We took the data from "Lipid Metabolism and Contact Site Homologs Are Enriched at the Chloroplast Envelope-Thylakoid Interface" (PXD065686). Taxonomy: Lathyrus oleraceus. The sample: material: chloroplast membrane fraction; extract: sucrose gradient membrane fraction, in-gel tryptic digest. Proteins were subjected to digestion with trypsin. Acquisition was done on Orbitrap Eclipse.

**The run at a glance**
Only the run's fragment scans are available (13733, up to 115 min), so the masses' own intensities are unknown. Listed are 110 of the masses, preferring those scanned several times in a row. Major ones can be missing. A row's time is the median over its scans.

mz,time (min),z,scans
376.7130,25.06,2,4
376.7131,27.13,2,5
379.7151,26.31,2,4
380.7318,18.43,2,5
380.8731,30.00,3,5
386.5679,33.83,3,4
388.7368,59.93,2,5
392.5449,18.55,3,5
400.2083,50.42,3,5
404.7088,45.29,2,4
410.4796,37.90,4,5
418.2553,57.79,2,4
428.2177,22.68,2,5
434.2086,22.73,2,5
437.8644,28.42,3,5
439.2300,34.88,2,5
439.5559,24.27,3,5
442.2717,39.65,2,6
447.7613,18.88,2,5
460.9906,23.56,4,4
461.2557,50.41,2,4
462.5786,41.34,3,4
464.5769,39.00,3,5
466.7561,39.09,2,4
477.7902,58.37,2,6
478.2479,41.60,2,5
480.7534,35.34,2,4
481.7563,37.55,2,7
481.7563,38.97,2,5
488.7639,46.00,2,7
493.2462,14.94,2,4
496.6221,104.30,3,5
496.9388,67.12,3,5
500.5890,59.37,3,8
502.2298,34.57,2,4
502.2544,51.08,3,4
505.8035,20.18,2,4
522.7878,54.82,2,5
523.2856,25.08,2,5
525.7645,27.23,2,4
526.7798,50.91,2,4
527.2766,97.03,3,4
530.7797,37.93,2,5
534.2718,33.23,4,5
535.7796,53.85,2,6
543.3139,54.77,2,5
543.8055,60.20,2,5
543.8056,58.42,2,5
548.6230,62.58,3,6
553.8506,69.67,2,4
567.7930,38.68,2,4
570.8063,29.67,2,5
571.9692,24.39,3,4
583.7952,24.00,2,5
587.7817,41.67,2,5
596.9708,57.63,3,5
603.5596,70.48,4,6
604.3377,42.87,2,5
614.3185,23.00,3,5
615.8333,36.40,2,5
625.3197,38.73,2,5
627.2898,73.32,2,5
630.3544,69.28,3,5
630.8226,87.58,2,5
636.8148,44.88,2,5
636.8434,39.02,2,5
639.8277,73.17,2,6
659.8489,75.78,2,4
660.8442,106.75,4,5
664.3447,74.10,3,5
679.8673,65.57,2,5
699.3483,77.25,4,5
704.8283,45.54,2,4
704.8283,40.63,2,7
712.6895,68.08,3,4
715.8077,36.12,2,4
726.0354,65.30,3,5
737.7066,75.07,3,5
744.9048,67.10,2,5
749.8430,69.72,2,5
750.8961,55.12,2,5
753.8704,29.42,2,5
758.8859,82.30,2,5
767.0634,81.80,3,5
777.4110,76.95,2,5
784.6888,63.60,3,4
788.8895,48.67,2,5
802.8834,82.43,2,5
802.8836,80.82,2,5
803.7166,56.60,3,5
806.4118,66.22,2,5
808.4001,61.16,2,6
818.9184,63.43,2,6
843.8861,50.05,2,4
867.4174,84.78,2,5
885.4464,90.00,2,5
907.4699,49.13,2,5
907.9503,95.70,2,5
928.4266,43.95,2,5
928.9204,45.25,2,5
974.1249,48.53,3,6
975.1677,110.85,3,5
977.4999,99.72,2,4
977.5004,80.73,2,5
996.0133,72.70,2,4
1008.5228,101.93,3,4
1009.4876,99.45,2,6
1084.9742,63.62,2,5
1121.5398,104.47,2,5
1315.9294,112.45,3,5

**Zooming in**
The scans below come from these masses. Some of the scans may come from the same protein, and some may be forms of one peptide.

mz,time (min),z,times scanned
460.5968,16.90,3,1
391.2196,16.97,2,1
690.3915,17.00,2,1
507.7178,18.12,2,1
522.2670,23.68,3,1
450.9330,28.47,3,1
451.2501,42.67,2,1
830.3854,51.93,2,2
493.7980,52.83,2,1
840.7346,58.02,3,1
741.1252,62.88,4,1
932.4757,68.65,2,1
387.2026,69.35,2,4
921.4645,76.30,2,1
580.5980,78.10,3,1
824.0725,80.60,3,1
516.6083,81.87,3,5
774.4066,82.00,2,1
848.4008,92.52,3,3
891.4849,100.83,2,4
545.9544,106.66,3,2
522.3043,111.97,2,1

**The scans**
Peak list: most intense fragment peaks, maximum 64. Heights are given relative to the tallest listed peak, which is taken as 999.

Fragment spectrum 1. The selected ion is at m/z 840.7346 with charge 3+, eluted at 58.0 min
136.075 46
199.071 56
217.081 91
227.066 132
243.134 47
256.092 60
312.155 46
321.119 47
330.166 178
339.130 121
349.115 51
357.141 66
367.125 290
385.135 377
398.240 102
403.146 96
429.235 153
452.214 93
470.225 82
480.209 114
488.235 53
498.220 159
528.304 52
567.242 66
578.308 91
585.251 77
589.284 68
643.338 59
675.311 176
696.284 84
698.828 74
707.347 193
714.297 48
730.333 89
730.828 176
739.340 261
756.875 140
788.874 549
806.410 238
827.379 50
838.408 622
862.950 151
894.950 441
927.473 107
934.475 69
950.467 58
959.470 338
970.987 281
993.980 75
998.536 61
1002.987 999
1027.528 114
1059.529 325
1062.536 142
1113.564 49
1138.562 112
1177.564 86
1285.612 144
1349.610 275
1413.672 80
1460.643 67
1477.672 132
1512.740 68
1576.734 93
Ion assignments: {"578.308": "y4", "707.347": "y5", "934.475": "y7", "1062.536": "y8", "1177.564": "y9", "589.284": "y9^2", "1349.610": "y11", "675.311": "y11^2", "1477.672": "y12", "739.340": "y12^2", "1576.734": "y13", "788.874": "y13^2", "838.408": "y14^2", "894.950": "y15^2", "959.470": "y16^2", "1002.987": "y17^2", "1059.529": "y18^2", "1138.562": "y20^2", "403.146": "b4", "998.536": "y8-CH4SO", "1113.564": "y9-CH4SO", "1285.612": "y11-CH4SO", "1413.672": "y12-CH4SO", "1460.643": "y12-NH3", "730.333": "y12-H2O^2", "730.828": "y12-NH3^2", "1512.740": "y13-CH4SO", "756.875": "y13-CH4SO^2", "806.410": "y14-CH4SO^2", "862.950": "y15-CH4SO^2", "927.473": "y16-CH4SO^2", "950.467": "y16-H2O^2", "970.987": "y17-CH4SO^2", "993.980": "y17-H2O^2", "1027.528": "y18-CH4SO^2", "227.066": "b2-H2O", "385.135": "b4-H2O", "498.220": "b5-H2O", "585.251": "b6-H2O", "714.297": "b7-H2O", "827.379": "b8-H2O", "217.081": "a2", "243.134": "internal-EI", "312.155": "internal-LSE-H2O", "330.166": "internal-LSE", "429.235": "internal-SEIV"}
Matches:
1. EDGTLSEIVVQGDDQQVEQM(ox)RK [99%]
Protein: Protein COFACTOR ASSEMBLY OF COMPLEX C SUBUNIT B ccb1 (KIW84_033119, A0A9D4Y0G2)

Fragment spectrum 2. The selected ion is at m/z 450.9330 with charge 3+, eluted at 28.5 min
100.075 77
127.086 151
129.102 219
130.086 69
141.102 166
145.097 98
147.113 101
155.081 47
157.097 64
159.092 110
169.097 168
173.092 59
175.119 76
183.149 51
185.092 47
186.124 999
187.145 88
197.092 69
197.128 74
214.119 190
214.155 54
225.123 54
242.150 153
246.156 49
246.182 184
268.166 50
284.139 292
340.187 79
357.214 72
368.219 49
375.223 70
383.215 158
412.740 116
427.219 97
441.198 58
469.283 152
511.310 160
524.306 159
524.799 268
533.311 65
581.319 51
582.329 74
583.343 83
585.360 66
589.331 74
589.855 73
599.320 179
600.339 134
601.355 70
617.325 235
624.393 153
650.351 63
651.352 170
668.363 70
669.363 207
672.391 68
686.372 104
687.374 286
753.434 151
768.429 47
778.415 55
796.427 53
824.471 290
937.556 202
Ion assignments: {"175.119": "y1", "246.156": "y2", "383.215": "y3", "511.310": "y4", "624.393": "y5", "753.434": "y6", "824.471": "y7", "412.740": "y7^2", "937.556": "y8", "469.283": "y8^2", "533.311": "y9^2", "589.855": "y10^2", "173.092": "b2", "368.219": "y6-H2O^2", "524.306": "y9-H2O^2", "524.799": "y9-NH3^2", "155.081": "b2-H2O", "268.166": "b3-H2O", "145.097": "a2"}
Matches:
1. ATLQLAEIKHAR [99%]
Protein: Chlorophyll a-b binding protein, chloroplastic (KIW84_076717, A0A9D5A3V3)

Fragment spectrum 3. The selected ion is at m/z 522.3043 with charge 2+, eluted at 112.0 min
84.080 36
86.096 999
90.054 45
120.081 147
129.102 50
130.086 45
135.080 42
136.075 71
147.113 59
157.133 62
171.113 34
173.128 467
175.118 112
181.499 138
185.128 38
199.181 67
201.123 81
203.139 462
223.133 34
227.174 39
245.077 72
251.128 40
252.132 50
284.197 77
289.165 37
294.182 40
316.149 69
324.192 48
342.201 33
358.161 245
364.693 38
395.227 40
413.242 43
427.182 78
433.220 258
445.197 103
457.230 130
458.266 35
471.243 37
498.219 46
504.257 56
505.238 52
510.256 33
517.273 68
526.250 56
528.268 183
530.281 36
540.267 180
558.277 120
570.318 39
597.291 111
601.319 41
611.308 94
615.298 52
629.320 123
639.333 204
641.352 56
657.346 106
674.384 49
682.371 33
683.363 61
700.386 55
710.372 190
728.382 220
Ion assignments: {"90.054": "y1", "203.139": "y2", "201.123": "b2", "316.149": "b3", "445.197": "b4", "558.277": "b5", "657.346": "b6", "728.382": "b7", "185.128": "y2-H2O", "427.182": "b4-H2O", "540.267": "b5-H2O", "639.333": "b6-H2O", "710.372": "b7-H2O", "173.128": "a2", "530.281": "a5", "700.386": "a7", "171.113": "internal-VA", "199.181": "internal-IL-CO", "227.174": "internal-IL", "245.077": "internal-DE", "284.197": "internal-LVA", "324.192": "internal-ELV-H2O", "342.201": "internal-ELV", "358.161": "internal-IDE", "413.242": "internal-ELVA", "457.230": "internal-DELV", "471.243": "internal-IDEL", "86.096": "immonium L/I"}
Matches:
1. SIDELVAILA [99%]
Protein: Photosynthetic NDH subunit of lumenal location 2 (KIW84_023471, A0A9D4YFL2)

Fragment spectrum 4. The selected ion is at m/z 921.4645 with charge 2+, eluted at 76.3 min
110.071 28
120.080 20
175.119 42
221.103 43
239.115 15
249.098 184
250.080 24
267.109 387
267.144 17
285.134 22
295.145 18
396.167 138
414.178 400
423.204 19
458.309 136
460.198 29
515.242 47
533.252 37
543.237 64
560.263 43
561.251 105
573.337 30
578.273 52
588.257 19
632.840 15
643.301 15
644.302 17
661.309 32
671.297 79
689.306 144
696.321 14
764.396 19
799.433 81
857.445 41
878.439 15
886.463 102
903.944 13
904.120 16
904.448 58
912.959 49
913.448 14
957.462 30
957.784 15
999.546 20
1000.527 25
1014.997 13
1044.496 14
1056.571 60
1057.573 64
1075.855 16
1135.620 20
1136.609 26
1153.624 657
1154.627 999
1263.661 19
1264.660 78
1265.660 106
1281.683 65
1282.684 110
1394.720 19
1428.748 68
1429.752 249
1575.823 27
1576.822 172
Ion assignments: {"175.119": "y1", "458.309": "y4", "573.337": "y5", "799.433": "y7", "886.463": "y8", "999.546": "y9", "1056.571": "y10", "1153.624": "y11", "1281.683": "y12", "1428.748": "y13", "1575.823": "y14", "267.109": "b2", "414.178": "b3", "561.251": "b4", "689.306": "b5", "1135.620": "y11-H2O", "1263.661": "y12-H2O", "1264.660": "y12-NH3", "249.098": "b2-H2O", "396.167": "b3-H2O", "543.237": "b4-H2O", "671.297": "b5-H2O", "239.115": "a2", "533.252": "a4", "661.309": "a5", "912.959": "p-NH3^2", "285.134": "internal-HF", "295.145": "internal-FF", "423.204": "internal-FFQ", "560.263": "internal-HFFQ", "110.071": "immonium H", "120.080": "immonium F", "1057.573": "y10 M+1", "1265.660": "y12-NH3 M+1"}
Matches:
1. EHFFQPGLSPEDAVLR [99%]
Protein: Photosynthetic NDH subunit of lumenal location 2 (KIW84_023471, A0A9D4YFL2)

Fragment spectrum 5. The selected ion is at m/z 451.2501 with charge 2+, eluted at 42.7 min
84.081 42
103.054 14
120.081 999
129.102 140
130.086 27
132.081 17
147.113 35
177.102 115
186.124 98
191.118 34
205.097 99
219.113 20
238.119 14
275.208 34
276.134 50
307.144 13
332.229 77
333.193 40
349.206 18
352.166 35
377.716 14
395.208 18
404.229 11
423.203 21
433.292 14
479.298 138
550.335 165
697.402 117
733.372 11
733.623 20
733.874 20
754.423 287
Ion assignments: {"147.113": "y1", "275.208": "y2", "332.229": "y3", "479.298": "y4", "550.335": "y5", "697.402": "y6", "349.206": "y6^2", "754.423": "y7", "377.716": "y7^2", "205.097": "b2", "352.166": "b3", "423.203": "b4", "129.102": "y1-H2O", "130.086": "y1-NH3", "177.102": "a2", "395.208": "a4", "186.124": "internal-GK", "191.118": "internal-FA-CO", "219.113": "internal-FA", "276.134": "internal-GFA", "333.193": "internal-FGK", "404.229": "internal-AFGK", "84.081": "immonium K-NH3", "120.081": "immonium F"}
Matches:
1. FGFAFGKK [99%]
Protein: Chlorophyll a-b binding protein, chloroplastic (KIW84_076717, A0A9D5A3V3)

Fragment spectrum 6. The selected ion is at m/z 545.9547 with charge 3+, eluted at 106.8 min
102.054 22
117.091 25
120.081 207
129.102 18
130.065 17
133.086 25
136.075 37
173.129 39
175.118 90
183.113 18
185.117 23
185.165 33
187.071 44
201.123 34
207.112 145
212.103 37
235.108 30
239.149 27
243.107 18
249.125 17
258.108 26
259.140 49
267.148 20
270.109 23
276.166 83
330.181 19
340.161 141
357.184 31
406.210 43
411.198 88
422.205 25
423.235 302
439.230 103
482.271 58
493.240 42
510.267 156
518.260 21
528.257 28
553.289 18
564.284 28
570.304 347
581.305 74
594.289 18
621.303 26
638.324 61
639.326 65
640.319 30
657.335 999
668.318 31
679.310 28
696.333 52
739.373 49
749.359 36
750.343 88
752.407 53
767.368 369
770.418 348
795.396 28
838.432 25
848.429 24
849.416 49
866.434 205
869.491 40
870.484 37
Ion assignments: {"175.118": "y1", "276.166": "y2", "423.235": "y3", "570.304": "y4", "657.335": "y5", "770.418": "y6", "869.491": "y7", "411.198": "b4", "510.267": "b5", "581.305": "b6", "638.324": "b7", "767.368": "b8", "866.434": "b9", "259.140": "y2-NH3", "406.210": "y3-NH3", "639.326": "y5-H2O", "752.407": "y6-H2O", "493.240": "b5-NH3", "621.303": "b7-NH3", "749.359": "b8-H2O", "750.343": "b8-NH3", "848.429": "b9-H2O", "849.416": "b9-NH3", "482.271": "a5", "739.373": "a8", "173.129": "internal-LS-CO", "183.113": "internal-LS-H2O", "187.071": "internal-GE", "201.123": "internal-LS", "207.112": "internal-SF-CO", "212.103": "internal-PN", "235.108": "internal-SF", "243.107": "internal-NQ", "249.125": "internal-FT", "258.108": "internal-AGE", "340.161": "internal-PNQ", "439.230": "internal-PNQV", "102.054": "immonium E", "120.081": "immonium F"}
Matches:
1. APNQVAGEVLSFFTR [99%]
Protein: Protein COFACTOR ASSEMBLY OF COMPLEX C SUBUNIT B ccb1 (KIW84_033119, A0A9D4Y0G2)

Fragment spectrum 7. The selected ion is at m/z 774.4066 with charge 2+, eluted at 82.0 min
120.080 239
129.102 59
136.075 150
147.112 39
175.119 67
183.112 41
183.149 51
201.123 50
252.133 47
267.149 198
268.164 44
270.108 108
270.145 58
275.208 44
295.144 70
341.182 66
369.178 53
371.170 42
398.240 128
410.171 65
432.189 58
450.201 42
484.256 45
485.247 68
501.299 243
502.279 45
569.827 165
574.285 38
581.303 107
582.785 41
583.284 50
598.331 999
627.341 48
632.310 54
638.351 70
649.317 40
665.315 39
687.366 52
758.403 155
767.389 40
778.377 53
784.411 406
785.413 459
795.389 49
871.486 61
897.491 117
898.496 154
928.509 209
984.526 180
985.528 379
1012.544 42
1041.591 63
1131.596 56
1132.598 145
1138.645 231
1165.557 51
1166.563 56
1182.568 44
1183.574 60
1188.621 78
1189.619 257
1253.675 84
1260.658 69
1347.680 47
Ion assignments: {"147.112": "y1", "275.208": "y2", "501.299": "y4", "687.366": "y6", "758.403": "y7", "871.486": "y8", "928.509": "y9", "1041.591": "y10", "1138.645": "y11", "569.827": "y11^2", "1253.675": "y12", "627.341": "y12^2", "295.144": "b2", "410.171": "b3", "129.102": "y1-H2O", "267.149": "a2", "268.164": "internal-PLG", "120.080": "immonium F"}
Matches:
1. FFDPLGLAADPEKK [99%]
Protein: Chlorophyll a-b binding protein, chloroplastic (KIW84_076717, A0A9D5A3V3)
Another precursor seems to contribute: LSSAGFSIWPPTQR (2+), giving y1 175.119, b2 201.123, y5 598.331, y6 784.411, y7 897.491, y8 984.526, y9 1131.596, y10 1188.621

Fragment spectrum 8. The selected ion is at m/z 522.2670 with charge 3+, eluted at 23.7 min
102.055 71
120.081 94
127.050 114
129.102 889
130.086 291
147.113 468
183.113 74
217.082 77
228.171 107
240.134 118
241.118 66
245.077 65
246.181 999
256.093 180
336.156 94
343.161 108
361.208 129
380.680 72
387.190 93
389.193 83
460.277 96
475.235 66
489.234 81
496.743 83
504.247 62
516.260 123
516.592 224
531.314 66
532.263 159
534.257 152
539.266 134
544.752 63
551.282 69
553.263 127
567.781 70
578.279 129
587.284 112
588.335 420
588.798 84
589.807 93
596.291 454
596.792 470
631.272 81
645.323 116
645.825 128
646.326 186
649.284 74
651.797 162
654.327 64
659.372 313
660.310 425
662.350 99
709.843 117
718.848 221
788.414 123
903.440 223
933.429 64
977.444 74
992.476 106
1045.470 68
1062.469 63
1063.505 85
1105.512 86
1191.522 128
Ion assignments: {"147.113": "y1", "246.181": "y2", "361.208": "y3", "460.277": "y4", "531.314": "y5", "588.335": "y6", "659.372": "y7", "788.414": "y8", "903.440": "y9", "589.807": "y11^2", "654.327": "y12^2", "718.848": "y13^2", "387.190": "b3", "534.257": "b4", "662.350": "b5", "389.193": "b6^2", "489.234": "b8^2", "1105.512": "b10", "553.263": "b10^2", "660.310": "b12^2", "709.843": "b13^2", "129.102": "y1-H2O", "130.086": "y1-NH3", "228.171": "y2-H2O", "240.134": "b2-H2O", "241.118": "b2-NH3", "645.323": "b5-NH3", "380.680": "b6-NH3^2", "544.752": "b10-NH3^2", "651.797": "b12-NH3^2", "516.260": "p-H2O^3", "516.592": "p-NH3^3", "217.082": "internal-DE-CO", "245.077": "internal-DE", "343.161": "internal-GAVD", "102.055": "immonium E", "120.081": "immonium F"}
Matches:
1. KEEFKDEAGAVDVK [99%]
Protein: ATP synthase 24 kDa subunit, mitochondrial (KIW84_071369, A0A9D4VI41)

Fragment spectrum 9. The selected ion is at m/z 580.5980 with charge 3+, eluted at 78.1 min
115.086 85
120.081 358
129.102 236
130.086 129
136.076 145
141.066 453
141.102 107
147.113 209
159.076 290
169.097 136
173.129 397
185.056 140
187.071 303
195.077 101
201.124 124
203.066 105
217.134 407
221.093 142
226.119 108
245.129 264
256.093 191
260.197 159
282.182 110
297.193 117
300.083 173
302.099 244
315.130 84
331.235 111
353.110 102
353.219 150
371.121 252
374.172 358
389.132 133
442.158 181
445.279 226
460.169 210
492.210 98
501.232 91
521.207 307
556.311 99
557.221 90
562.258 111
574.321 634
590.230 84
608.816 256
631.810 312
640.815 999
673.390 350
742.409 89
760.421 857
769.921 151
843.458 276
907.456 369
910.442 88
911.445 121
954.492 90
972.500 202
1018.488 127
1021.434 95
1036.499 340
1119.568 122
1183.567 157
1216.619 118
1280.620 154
Ion assignments: {"147.113": "y1", "260.197": "y2", "331.235": "y3", "445.279": "y4", "574.321": "y5", "673.390": "y6", "760.421": "y7", "907.456": "y8", "1036.499": "y9", "1183.567": "y10", "1280.620": "y11", "640.815": "y11^2", "187.071": "b2", "302.099": "b3", "389.132": "b4", "460.169": "b5", "557.221": "b6", "129.102": "y1-H2O", "130.086": "y1-NH3", "556.311": "y5-H2O", "742.409": "y7-H2O", "843.458": "y8-CH4SO", "972.500": "y9-CH4SO", "1018.488": "y9-H2O", "1119.568": "y10-CH4SO", "1216.619": "y11-CH4SO", "608.816": "y11-CH4SO^2", "631.810": "y11-H2O^2", "371.121": "b4-H2O", "442.158": "b5-H2O", "159.076": "a2", "141.102": "internal-AP-CO", "169.097": "internal-AP", "185.056": "internal-DS-H2O", "203.066": "internal-DS", "217.134": "internal-PF-CO", "245.129": "internal-PF", "315.130": "internal-ENA", "374.172": "internal-PFE", "521.207": "internal-PFEM(ox)", "120.081": "immonium F"}
Matches:
1. ADDSAPFEM(ox)SVENALK [99%]
Protein: Protein CHAPERONE-LIKE PROTEIN OF POR1, chloroplastic (KIW84_066254, A0A9D4WH93)

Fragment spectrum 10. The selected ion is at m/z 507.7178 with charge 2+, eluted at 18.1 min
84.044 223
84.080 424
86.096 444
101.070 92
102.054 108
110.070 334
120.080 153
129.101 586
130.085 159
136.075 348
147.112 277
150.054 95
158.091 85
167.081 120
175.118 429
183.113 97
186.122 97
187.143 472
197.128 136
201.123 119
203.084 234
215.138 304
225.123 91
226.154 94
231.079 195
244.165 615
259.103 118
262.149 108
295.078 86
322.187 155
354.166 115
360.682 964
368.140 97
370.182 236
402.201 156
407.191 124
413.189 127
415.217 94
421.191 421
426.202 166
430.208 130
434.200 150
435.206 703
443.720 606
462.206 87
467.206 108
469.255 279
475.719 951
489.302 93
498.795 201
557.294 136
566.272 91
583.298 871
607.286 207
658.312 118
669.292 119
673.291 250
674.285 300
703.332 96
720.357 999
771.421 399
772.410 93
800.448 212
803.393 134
Ion assignments: {"175.118": "y1", "322.187": "y2", "469.255": "y3", "583.298": "y4", "720.357": "y5", "360.682": "y5^2", "434.200": "y6^2", "295.078": "b2", "158.091": "y1-NH3", "566.272": "y4-NH3", "703.332": "y5-NH3", "803.393": "y6-CH4SO", "402.201": "y6-CH4SO^2", "231.079": "b2-CH4SO", "368.140": "b3-CH4SO", "475.719": "p-CH4SO^2", "110.070": "immonium H", "120.080": "immonium F"}
Matches:
1. M(ox)M(ox)HNFFR [99%]
Protein: NAD(P)H-quinone oxidoreductase subunit H, chloroplastic (ndhH, A0A0F6NFX6)

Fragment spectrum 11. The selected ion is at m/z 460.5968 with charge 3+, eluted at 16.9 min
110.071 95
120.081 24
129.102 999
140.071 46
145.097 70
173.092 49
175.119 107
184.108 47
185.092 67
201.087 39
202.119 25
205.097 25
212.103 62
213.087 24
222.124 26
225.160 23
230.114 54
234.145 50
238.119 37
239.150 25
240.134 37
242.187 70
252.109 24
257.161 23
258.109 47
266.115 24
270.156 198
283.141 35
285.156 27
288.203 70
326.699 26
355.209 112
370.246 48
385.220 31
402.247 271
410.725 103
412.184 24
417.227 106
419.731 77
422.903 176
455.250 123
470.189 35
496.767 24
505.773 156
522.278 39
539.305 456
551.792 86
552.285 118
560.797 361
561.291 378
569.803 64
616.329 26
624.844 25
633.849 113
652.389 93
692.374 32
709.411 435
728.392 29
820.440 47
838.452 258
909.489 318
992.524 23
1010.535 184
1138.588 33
Ion assignments: {"175.119": "y1", "288.203": "y2", "402.247": "y3", "539.305": "y4", "270.156": "y4^2", "652.389": "y5", "326.699": "y5^2", "709.411": "y6", "355.209": "y6^2", "838.452": "y7", "419.731": "y7^2", "909.489": "y8", "455.250": "y8^2", "1010.535": "y9", "505.773": "y9^2", "1138.588": "y10", "569.803": "y10^2", "633.849": "y11^2", "422.903": "y11^3", "242.187": "b2", "370.246": "b3", "728.392": "b7", "385.220": "y3-NH3", "522.278": "y4-NH3", "820.440": "y7-H2O", "410.725": "y7-H2O^2", "992.524": "y9-H2O", "496.767": "y9-H2O^2", "560.797": "y10-H2O^2", "561.291": "y10-NH3^2", "624.844": "y11-H2O^2", "225.160": "b2-NH3", "145.097": "internal-TA-CO", "173.092": "internal-TA", "201.087": "internal-AE", "202.119": "internal-QT-CO", "212.103": "internal-QT-H2O", "230.114": "internal-QT", "252.109": "internal-HN", "257.161": "internal-KQ", "258.109": "internal-AEG", "110.071": "immonium H"}
Matches:
1. IKQTAEGLHNLR [99%]
Protein: Photosynthetic NDH subunit of lumenal location 2 (KIW84_023471, A0A9D4YFL2)

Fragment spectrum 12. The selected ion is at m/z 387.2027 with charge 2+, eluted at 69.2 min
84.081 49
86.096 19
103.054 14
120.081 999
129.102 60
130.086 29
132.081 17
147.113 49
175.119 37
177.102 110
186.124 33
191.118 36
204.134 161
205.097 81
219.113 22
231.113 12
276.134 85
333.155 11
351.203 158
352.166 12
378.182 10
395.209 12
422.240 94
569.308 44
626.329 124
Against scan 5, the neutral mass is about 128.09 Da lighter. The peaks in common include that scan's b2, b3 and y1. Moved by the same mass: scan 5's y3 to 204.134 (y2 here), y4 to 351.203 (y3 here), y5 to 422.240 (y4 here), y6 to 569.308 (y5 here), y7 to 626.329 (y6 here).
Ion assignments: {"147.113": "y1", "204.134": "y2", "351.203": "y3", "422.240": "y4", "569.308": "y5", "626.329": "y6", "205.097": "b2", "352.166": "b3", "129.102": "y1-H2O", "130.086": "y1-NH3", "186.124": "y2-H2O", "177.102": "a2", "191.118": "internal-FA-CO", "219.113": "internal-FA", "276.134": "internal-GFA", "84.081": "immonium K-NH3", "120.081": "immonium F"}
Matches:
1. FGFAFGK [99%]
Protein: Chlorophyll a-b binding protein, chloroplastic (KIW84_076717, A0A9D5A3V3)

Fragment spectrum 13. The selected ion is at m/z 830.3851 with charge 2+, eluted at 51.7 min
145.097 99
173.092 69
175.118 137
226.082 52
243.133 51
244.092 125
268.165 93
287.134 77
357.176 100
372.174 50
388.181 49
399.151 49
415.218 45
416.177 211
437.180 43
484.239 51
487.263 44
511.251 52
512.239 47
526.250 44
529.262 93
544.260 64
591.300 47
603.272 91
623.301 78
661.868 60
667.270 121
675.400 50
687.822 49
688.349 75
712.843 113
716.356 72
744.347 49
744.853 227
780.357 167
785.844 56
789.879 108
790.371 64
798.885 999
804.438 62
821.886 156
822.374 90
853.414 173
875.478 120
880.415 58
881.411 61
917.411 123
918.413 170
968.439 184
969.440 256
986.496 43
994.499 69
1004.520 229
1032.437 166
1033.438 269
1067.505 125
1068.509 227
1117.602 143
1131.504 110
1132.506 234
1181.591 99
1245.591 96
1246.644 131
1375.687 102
Ion assignments: {"175.118": "y1", "437.180": "y3", "667.270": "y5", "780.357": "y6", "917.411": "y7", "1032.437": "y8", "1131.504": "y9", "744.347": "y12^2", "173.092": "b2", "287.134": "b3", "416.177": "b4", "529.262": "b5", "880.415": "b8", "603.272": "y5-CH4SO", "716.356": "y6-CH4SO", "853.414": "y7-CH4SO", "968.439": "y8-CH4SO", "1067.505": "y9-CH4SO", "399.151": "b4-NH3", "511.251": "b5-H2O", "512.239": "b5-NH3", "145.097": "a2", "388.181": "a4", "357.176": "internal-NEL", "881.411": "b8 M+1"}
Matches:
1. TANELVDHLTEM(ox)DR [99%]
Protein: Photosynthetic NDH subunit of lumenal location 2 (KIW84_023471, A0A9D4YFL2)

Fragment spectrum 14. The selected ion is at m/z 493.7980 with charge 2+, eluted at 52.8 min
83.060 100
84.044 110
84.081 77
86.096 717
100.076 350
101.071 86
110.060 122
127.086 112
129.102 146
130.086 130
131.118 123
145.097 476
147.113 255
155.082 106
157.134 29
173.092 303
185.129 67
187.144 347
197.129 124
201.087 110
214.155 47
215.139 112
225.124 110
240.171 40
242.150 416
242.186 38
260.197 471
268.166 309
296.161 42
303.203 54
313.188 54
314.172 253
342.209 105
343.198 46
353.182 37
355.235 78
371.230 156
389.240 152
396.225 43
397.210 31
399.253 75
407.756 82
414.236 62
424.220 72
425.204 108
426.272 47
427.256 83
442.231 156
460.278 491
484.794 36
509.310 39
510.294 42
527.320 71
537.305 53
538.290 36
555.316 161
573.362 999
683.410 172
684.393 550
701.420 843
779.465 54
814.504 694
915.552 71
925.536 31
Against scan 2, this peptide measures about 364.20 Da lighter. The peaks in common include scan 2's b2. Moved by the same mass: that scan's y4 to 147.113 (y1 here), y5 to 260.197 (y2 here), y6 to 389.240 (y3 here), y7 to 460.278 (y4 here), y8 to 573.362 (y5 here).
Ion assignments: {"147.113": "y1", "260.197": "y2", "389.240": "y3", "460.278": "y4", "573.362": "y5", "701.420": "y6", "814.504": "y7", "407.756": "y7^2", "915.552": "y8", "173.092": "b2", "414.236": "b4", "527.320": "b5", "129.102": "y1-H2O", "130.086": "y1-NH3", "242.186": "y2-H2O", "371.230": "y3-H2O", "683.410": "y6-H2O", "684.393": "y6-NH3", "342.209": "y6-H2O^2", "155.082": "b2-H2O", "268.166": "b3-H2O", "396.225": "b4-H2O", "397.210": "b4-NH3", "509.310": "b5-H2O", "510.294": "b5-NH3", "145.097": "a2", "484.794": "p-H2O^2", "157.134": "internal-LA-CO", "185.129": "internal-LA", "187.144": "internal-TL-CO", "197.129": "internal-TL-H2O", "201.087": "internal-AE", "214.155": "internal-LQ-CO", "215.139": "internal-TL", "242.150": "internal-LQ", "296.161": "internal-LAE-H2O", "313.188": "internal-QLA", "314.172": "internal-LAE", "343.198": "internal-TLQ", "355.235": "internal-LQL", "426.272": "internal-LQLA", "427.256": "internal-LAEI", "442.231": "internal-QLAE", "84.044": "immonium E-H2O", "84.081": "immonium K-NH3", "86.096": "immonium L/I", "101.071": "immonium Q"}
Matches:
1. ATLQLAEIK [99%]
Protein: Chlorophyll a-b binding protein, chloroplastic (KIW84_076717, A0A9D5A3V3)

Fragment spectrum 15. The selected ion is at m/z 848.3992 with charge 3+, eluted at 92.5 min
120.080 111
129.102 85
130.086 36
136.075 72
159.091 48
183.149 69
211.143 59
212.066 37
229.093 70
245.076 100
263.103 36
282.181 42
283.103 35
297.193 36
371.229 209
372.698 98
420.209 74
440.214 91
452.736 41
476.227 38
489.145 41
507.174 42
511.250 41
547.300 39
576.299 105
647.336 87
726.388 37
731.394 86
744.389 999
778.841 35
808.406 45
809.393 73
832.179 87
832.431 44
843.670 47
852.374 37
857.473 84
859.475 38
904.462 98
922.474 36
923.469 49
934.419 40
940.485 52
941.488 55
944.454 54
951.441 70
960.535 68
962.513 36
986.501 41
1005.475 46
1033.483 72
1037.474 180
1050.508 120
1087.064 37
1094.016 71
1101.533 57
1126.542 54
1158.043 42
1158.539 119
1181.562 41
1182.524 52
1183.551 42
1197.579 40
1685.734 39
Ion assignments: none
Matches: not identified
Several fragments fit a peptide of similar m/z: NNAGFPHNVVFDEDEIPAGVDASK (3+), giving b2 229.093, y4 420.209, y6 576.299, y7 647.336, y8 744.389, b8 852.374, y9 857.473, b9 951.441, b10 1050.508, b11 1197.579

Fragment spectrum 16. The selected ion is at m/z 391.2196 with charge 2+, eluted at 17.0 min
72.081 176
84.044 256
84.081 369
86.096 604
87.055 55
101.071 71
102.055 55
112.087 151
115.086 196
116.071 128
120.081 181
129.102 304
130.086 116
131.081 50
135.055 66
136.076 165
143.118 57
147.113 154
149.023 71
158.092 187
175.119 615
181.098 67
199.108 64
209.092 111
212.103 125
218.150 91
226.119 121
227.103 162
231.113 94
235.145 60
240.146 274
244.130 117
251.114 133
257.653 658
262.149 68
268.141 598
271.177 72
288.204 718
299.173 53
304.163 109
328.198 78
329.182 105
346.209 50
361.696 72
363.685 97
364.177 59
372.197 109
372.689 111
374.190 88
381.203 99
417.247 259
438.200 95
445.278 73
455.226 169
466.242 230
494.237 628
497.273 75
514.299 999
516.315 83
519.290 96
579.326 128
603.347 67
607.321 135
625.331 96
Ion assignments: {"175.119": "y1", "288.204": "y2", "417.247": "y3", "494.237": "b5", "607.321": "b6", "304.163": "b6^2", "158.092": "y1-NH3", "271.177": "y2-NH3", "101.071": "a2", "466.242": "a5", "579.326": "a6", "72.081": "immonium V", "84.044": "immonium E-H2O", "86.096": "immonium L/I", "102.055": "immonium E", "112.087": "immonium R-NH3"}
Matches:
1. GAVHEIR [65%]
Protein: Mitogen-activated protein kinase tyrosine protein phosphatase sdp1 (KIW84_062550, A0A9D5A5Q5), if the peptide is right
Another precursor seems to contribute: KDPNISAVQAK (3+), giving y1 147.113, y2 218.150, b2 244.130, y3 346.209, y4 445.278, b4 455.226, y5 516.315, y6 603.347

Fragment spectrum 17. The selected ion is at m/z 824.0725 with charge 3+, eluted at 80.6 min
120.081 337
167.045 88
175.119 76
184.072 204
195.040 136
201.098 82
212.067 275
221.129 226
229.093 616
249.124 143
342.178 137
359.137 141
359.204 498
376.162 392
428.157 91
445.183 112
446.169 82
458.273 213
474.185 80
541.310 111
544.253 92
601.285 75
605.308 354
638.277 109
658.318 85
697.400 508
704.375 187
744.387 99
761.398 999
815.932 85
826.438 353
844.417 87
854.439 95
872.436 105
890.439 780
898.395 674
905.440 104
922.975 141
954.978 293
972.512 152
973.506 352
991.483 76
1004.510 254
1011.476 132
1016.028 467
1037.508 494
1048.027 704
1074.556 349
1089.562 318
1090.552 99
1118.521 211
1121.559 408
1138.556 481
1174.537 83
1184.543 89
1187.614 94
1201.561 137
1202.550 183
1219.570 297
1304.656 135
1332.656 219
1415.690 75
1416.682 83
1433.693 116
Ion assignments: {"175.119": "y1", "359.204": "y3", "458.273": "y4", "605.308": "y5", "704.375": "y6", "761.398": "y7", "890.439": "y8", "1037.508": "y9", "1138.556": "y10", "905.440": "y16^2", "954.978": "y17^2", "1004.510": "y18^2", "1048.027": "y19^2", "1121.559": "y20^2", "229.093": "b2", "376.162": "b3", "1118.521": "b10", "1219.570": "b11", "1332.656": "b12", "1433.693": "b13", "342.178": "y3-NH3", "221.129": "y4-NH3^2", "541.310": "y5-CH4SO", "697.400": "y7-CH4SO", "826.438": "y8-CH4SO", "872.436": "y8-H2O", "973.506": "y9-CH4SO", "1074.556": "y10-CH4SO", "922.975": "y17-CH4SO^2", "972.512": "y18-CH4SO^2", "1016.028": "y19-CH4SO^2", "1089.562": "y20-CH4SO^2", "212.067": "b2-NH3", "359.137": "b3-NH3", "445.183": "b4-H2O", "446.169": "b4-NH3", "544.253": "b5-H2O", "1201.561": "b11-H2O", "1202.550": "b11-NH3", "601.285": "b11-H2O^2", "658.318": "b12-NH3^2", "1415.690": "b13-H2O", "1416.682": "b13-NH3", "201.098": "a2", "1304.656": "a12", "249.124": "internal-TF", "120.081": "immonium F"}
Matches:
1. NNFSVVDRGETITFEGVM(ox)VPSR [99%]
Protein: Protein COFACTOR ASSEMBLY OF COMPLEX C SUBUNIT B ccb1 (KIW84_033119, A0A9D4Y0G2)

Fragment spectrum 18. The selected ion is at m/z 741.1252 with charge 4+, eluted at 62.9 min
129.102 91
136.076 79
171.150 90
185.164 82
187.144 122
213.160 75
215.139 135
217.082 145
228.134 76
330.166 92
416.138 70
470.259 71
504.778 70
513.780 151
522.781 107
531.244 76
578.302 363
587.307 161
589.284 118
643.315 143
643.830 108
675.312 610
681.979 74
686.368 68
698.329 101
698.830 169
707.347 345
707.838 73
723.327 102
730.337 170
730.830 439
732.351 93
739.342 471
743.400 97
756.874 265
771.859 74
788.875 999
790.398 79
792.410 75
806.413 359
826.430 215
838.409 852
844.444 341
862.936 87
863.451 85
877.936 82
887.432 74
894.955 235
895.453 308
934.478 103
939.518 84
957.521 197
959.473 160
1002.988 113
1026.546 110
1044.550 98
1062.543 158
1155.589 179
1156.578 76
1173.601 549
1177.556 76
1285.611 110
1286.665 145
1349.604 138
Compared with scan 1, this peptide measures about 441.29 Da heavier. Recurring here: scan 1's y11, y11^2, y12^2, y13^2, y14^2, y15^2, y16^2 and y17^2. Moved by the same mass: that scan's b4 to 844.444 (b8 here).
Ion assignments: {"578.302": "y4", "707.347": "y5", "806.413": "y6", "934.478": "y7", "1062.543": "y8", "1177.556": "y9", "589.284": "y9^2", "1349.604": "y11", "675.312": "y11^2", "739.342": "y12^2", "788.875": "y13^2", "838.409": "y14^2", "894.955": "y15^2", "959.473": "y16^2", "1002.988": "y17^2", "215.139": "b2", "686.368": "b6", "743.400": "b7", "844.444": "b8", "957.521": "b9", "1044.550": "b10", "522.781": "b10^2", "1173.601": "b11", "587.307": "b11^2", "1286.665": "b12", "129.102": "y1-H2O", "1285.611": "y11-CH4SO", "643.315": "y11-CH4SO^2", "730.337": "y12-H2O^2", "730.830": "y12-NH3^2", "756.874": "y13-CH4SO^2", "826.430": "b8-H2O", "939.518": "b9-H2O", "470.259": "b9-H2O^2", "1026.546": "b10-H2O", "513.780": "b10-H2O^2", "1155.589": "b11-H2O", "1156.578": "b11-NH3", "187.144": "a2", "185.164": "internal-IV-CO", "213.160": "internal-IV", "217.082": "internal-SE", "228.134": "internal-VQ", "330.166": "internal-LSE", "416.138": "internal-QGDD", "895.453": "y15^2 M+1"}
Matches:
1. LTVKEDGTLSEIVVQGDDQQVEQM(ox)RK [99%]
Protein: Protein COFACTOR ASSEMBLY OF COMPLEX C SUBUNIT B ccb1 (KIW84_033119, A0A9D4Y0G2)

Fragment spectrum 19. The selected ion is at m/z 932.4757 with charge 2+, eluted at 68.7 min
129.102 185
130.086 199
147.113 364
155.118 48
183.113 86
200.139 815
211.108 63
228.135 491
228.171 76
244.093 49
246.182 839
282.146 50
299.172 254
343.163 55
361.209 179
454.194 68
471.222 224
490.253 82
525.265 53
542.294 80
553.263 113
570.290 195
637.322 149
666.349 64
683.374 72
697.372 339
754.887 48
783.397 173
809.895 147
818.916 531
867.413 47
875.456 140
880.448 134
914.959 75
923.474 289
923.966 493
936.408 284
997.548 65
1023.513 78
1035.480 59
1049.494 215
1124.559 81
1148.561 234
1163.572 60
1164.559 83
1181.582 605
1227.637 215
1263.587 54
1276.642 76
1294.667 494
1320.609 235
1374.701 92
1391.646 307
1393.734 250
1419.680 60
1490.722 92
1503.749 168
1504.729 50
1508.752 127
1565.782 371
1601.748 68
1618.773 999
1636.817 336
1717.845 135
Ion assignments: {"147.113": "y1", "246.182": "y2", "361.209": "y3", "490.253": "y4", "637.322": "y5", "867.413": "y7", "1023.513": "y8", "1124.559": "y9", "1181.582": "y10", "1294.667": "y11", "1393.734": "y12", "697.372": "y12^2", "1508.752": "y13", "754.887": "y13^2", "1565.782": "y14", "783.397": "y14^2", "1636.817": "y15", "818.916": "y15^2", "875.456": "y16^2", "228.135": "b2", "299.172": "b3", "471.222": "b5", "570.290": "b6", "683.374": "b7", "997.548": "b10", "1227.637": "b12", "1374.701": "b13", "1503.749": "b14", "1618.773": "b15", "809.895": "b15^2", "1717.845": "b16", "129.102": "y1-H2O", "130.086": "y1-NH3", "228.171": "y2-H2O", "1163.572": "y10-H2O", "1164.559": "y10-NH3", "211.108": "b2-NH3", "282.146": "b3-NH3", "454.194": "b5-NH3", "553.263": "b6-NH3", "666.349": "b7-NH3", "1601.748": "b15-NH3", "200.139": "a2", "542.294": "a6", "923.474": "p-H2O^2", "923.966": "p-NH3^2", "244.093": "internal-AGD", "343.163": "internal-AGDV"}
Matches:
1. NLAGDVIGTRTEFEDVK [99%]
Protein: Chlorophyll a-b binding protein, chloroplastic (KIW84_076717, A0A9D5A3V3)

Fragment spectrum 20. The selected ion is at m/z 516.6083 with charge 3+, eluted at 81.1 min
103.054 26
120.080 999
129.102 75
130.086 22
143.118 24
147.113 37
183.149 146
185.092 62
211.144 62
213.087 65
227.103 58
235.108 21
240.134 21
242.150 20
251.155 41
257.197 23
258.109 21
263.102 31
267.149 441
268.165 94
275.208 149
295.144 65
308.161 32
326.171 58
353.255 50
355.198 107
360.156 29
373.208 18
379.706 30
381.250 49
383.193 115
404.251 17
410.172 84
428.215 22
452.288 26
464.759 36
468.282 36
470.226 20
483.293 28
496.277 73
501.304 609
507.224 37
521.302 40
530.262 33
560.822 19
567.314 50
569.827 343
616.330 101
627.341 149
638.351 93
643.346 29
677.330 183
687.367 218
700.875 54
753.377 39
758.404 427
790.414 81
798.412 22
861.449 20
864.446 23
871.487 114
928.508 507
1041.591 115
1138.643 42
The same neutral mass as scan 7, in a different charge state. Recurring here: that scan's y6, y7, y8, y9, y10, y11, y11^2 and y12^2.
Ion assignments: {"147.113": "y1", "275.208": "y2", "404.251": "y3", "501.304": "y4", "251.155": "y4^2", "616.330": "y5", "687.367": "y6", "758.404": "y7", "379.706": "y7^2", "871.487": "y8", "928.508": "y9", "464.759": "y9^2", "1041.591": "y10", "521.302": "y10^2", "1138.643": "y11", "569.827": "y11^2", "627.341": "y12^2", "700.875": "y13^2", "295.144": "b2", "410.172": "b3", "507.224": "b4", "677.330": "b6", "790.414": "b7", "861.449": "b8", "129.102": "y1-H2O", "130.086": "y1-NH3", "257.197": "y2-H2O", "483.293": "y4-H2O", "242.150": "y4-H2O^2", "560.822": "y11-H2O^2", "267.149": "a2", "183.149": "internal-PL-CO", "185.092": "internal-DP-CO", "211.144": "internal-PL", "213.087": "internal-DP", "227.103": "internal-PE", "235.108": "internal-FD-CO", "258.109": "internal-AAD", "263.102": "internal-FD", "268.165": "internal-PLG", "326.171": "internal-DPL", "355.198": "internal-PEK", "360.156": "internal-FDP", "381.250": "internal-PLGL", "383.193": "internal-DPLG", "452.288": "internal-PLGLA", "470.226": "internal-DPEK", "120.080": "immonium F"}
Matches:
1. FFDPLGLAADPEKK [99%]
Protein: Chlorophyll a-b binding protein, chloroplastic (KIW84_076717, A0A9D5A3V3)

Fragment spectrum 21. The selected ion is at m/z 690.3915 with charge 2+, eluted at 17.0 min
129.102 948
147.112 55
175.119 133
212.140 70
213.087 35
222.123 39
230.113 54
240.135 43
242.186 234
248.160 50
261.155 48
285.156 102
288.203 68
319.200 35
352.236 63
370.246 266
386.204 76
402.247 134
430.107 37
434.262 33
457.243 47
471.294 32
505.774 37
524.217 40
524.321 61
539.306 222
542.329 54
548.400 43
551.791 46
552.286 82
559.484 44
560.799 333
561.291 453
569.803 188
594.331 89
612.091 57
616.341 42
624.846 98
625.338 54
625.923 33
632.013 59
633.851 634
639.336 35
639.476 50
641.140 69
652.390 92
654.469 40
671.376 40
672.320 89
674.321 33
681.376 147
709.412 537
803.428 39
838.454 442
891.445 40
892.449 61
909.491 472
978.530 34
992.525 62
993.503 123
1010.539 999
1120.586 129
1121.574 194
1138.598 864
The same neutral mass as scan 11, at another charge and at about the same time. Recurring here: that scan's y6, y7, y8, y9, y9^2, y10, y10^2 and y11^2.
Ion assignments: {"175.119": "y1", "288.203": "y2", "402.247": "y3", "539.306": "y4", "652.390": "y5", "709.412": "y6", "838.454": "y7", "909.491": "y8", "1010.539": "y9", "505.774": "y9^2", "1138.598": "y10", "569.803": "y10^2", "633.851": "y11^2", "242.186": "b2", "370.246": "b3", "471.294": "b4", "542.329": "b5", "671.376": "b6", "978.530": "b9", "992.525": "y9-H2O", "993.503": "y9-NH3", "1120.586": "y10-H2O", "1121.574": "y10-NH3", "560.799": "y10-H2O^2", "561.291": "y10-NH3^2", "624.846": "y11-H2O^2", "625.338": "y11-NH3^2", "352.236": "b3-H2O", "524.321": "b5-H2O", "594.331": "b11-H2O^2", "230.113": "internal-QT"}
Matches:
1. IKQTAEGLHNLR [99%]
Protein: Photosynthetic NDH subunit of lumenal location 2 (KIW84_023471, A0A9D4YFL2)

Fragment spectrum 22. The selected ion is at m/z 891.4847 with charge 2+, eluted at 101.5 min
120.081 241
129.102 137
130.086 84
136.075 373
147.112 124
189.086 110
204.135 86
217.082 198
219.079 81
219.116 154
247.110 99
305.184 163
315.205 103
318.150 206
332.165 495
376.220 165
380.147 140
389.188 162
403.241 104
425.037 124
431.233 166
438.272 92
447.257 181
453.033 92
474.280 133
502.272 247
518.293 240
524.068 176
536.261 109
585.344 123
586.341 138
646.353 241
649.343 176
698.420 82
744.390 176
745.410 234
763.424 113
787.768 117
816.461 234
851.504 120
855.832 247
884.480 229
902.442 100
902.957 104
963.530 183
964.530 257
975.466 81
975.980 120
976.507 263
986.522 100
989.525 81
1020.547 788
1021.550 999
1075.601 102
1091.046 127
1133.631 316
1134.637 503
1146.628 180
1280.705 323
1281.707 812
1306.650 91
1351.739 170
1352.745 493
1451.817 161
Ion assignments: {"147.112": "y1", "204.135": "y2", "305.184": "y3", "376.220": "y4", "447.257": "y5", "518.293": "y6", "646.353": "y7", "816.461": "y9", "963.530": "y10", "1020.547": "y11", "1133.631": "y12", "1280.705": "y13", "1351.739": "y14", "332.165": "b3", "431.233": "b4", "502.272": "b5", "649.343": "b6", "129.102": "y1-H2O", "130.086": "y1-NH3", "438.272": "b5-CH4SO", "585.344": "b6-CH4SO", "403.241": "a4", "318.150": "internal-AM(ox)V", "389.188": "internal-AM(ox)VA", "120.081": "immonium F", "1021.550": "y11 M+1"}
Matches:
1. LAM(ox)VAFLGFAVQAAATGK [99%]
Protein: Chlorophyll a-b binding protein, chloroplastic (KIW84_076717, A0A9D5A3V3)

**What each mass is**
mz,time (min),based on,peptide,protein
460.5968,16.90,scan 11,IKQTAEGLHNLR,Photosynthetic NDH subunit of lumenal location 2 (A0A9D4YFL2)
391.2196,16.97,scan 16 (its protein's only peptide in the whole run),GAVHEIR (uncertain),"Mitogen-activated protein kinase tyrosine protein phosphatase sdp1 (A0A9D5A5Q5), if the peptide is right (rests on one peptide)"
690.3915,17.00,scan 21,IKQTAEGLHNLR,Photosynthetic NDH subunit of lumenal location 2 (A0A9D4YFL2)
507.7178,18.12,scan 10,M(ox)M(ox)HNFFR,ndhH
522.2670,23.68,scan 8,KEEFKDEAGAVDVK,"ATP synthase 24 kDa subunit, mitochondrial (A0A9D4VI41)"
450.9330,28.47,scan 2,ATLQLAEIKHAR,"Chlorophyll a-b binding protein, chloroplastic (A0A9D5A3V3)"
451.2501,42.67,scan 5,FGFAFGKK,"Chlorophyll a-b binding protein, chloroplastic (A0A9D5A3V3)"
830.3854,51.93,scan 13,TANELVDHLTEM(ox)DR,Photosynthetic NDH subunit of lumenal location 2 (A0A9D4YFL2)
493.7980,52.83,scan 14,ATLQLAEIK,"Chlorophyll a-b binding protein, chloroplastic (A0A9D5A3V3)"
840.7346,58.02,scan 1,EDGTLSEIVVQGDDQQVEQM(ox)RK,Protein COFACTOR ASSEMBLY OF COMPLEX C SUBUNIT B ccb1 (A0A9D4Y0G2)
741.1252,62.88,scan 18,LTVKEDGTLSEIVVQGDDQQVEQM(ox)RK,Protein COFACTOR ASSEMBLY OF COMPLEX C SUBUNIT B ccb1 (A0A9D4Y0G2)
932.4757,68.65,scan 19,NLAGDVIGTRTEFEDVK,"Chlorophyll a-b binding protein, chloroplastic (A0A9D5A3V3)"
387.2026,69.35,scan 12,FGFAFGK,"Chlorophyll a-b binding protein, chloroplastic (A0A9D5A3V3)"
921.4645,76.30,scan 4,EHFFQPGLSPEDAVLR,Photosynthetic NDH subunit of lumenal location 2 (A0A9D4YFL2)
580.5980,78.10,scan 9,ADDSAPFEM(ox)SVENALK,"Protein CHAPERONE-LIKE PROTEIN OF POR1, chloroplastic (A0A9D4WH93)"
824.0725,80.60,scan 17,NNFSVVDRGETITFEGVM(ox)VPSR,Protein COFACTOR ASSEMBLY OF COMPLEX C SUBUNIT B ccb1 (A0A9D4Y0G2)
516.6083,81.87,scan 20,FFDPLGLAADPEKK,"Chlorophyll a-b binding protein, chloroplastic (A0A9D5A3V3)"
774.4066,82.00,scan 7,FFDPLGLAADPEKK,"Chlorophyll a-b binding protein, chloroplastic (A0A9D5A3V3)"
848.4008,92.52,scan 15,unknown,-
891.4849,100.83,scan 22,LAM(ox)VAFLGFAVQAAATGK,"Chlorophyll a-b binding protein, chloroplastic (A0A9D5A3V3)"
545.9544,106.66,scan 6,APNQVAGEVLSFFTR,Protein COFACTOR ASSEMBLY OF COMPLEX C SUBUNIT B ccb1 (A0A9D4Y0G2)
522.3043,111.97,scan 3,SIDELVAILA,Photosynthetic NDH subunit of lumenal location 2 (A0A9D4YFL2)

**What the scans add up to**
- Scans 1, 6, 17 and 18: 4 peptides of Protein COFACTOR ASSEMBLY OF COMPLEX C SUBUNIT B ccb1 (KIW84_033119, A0A9D4Y0G2). These scans cover residues 118-154 and 214-239 of its 257 residues.
- Scans 2, 5, 7, 12, 14, 19, 20 and 22: 7 peptides of Chlorophyll a-b binding protein, chloroplastic (KIW84_076717, A0A9D5A3V3). These scans cover residues 33-40, 105-121 and 223-266 of its 291 residues.
- Scans 3, 4, 11, 13 and 21: 4 peptides of Photosynthetic NDH subunit of lumenal location 2 (KIW84_023471, A0A9D4YFL2). These scans cover residues 97-124, 168-181 and 201-210 of its 210 residues.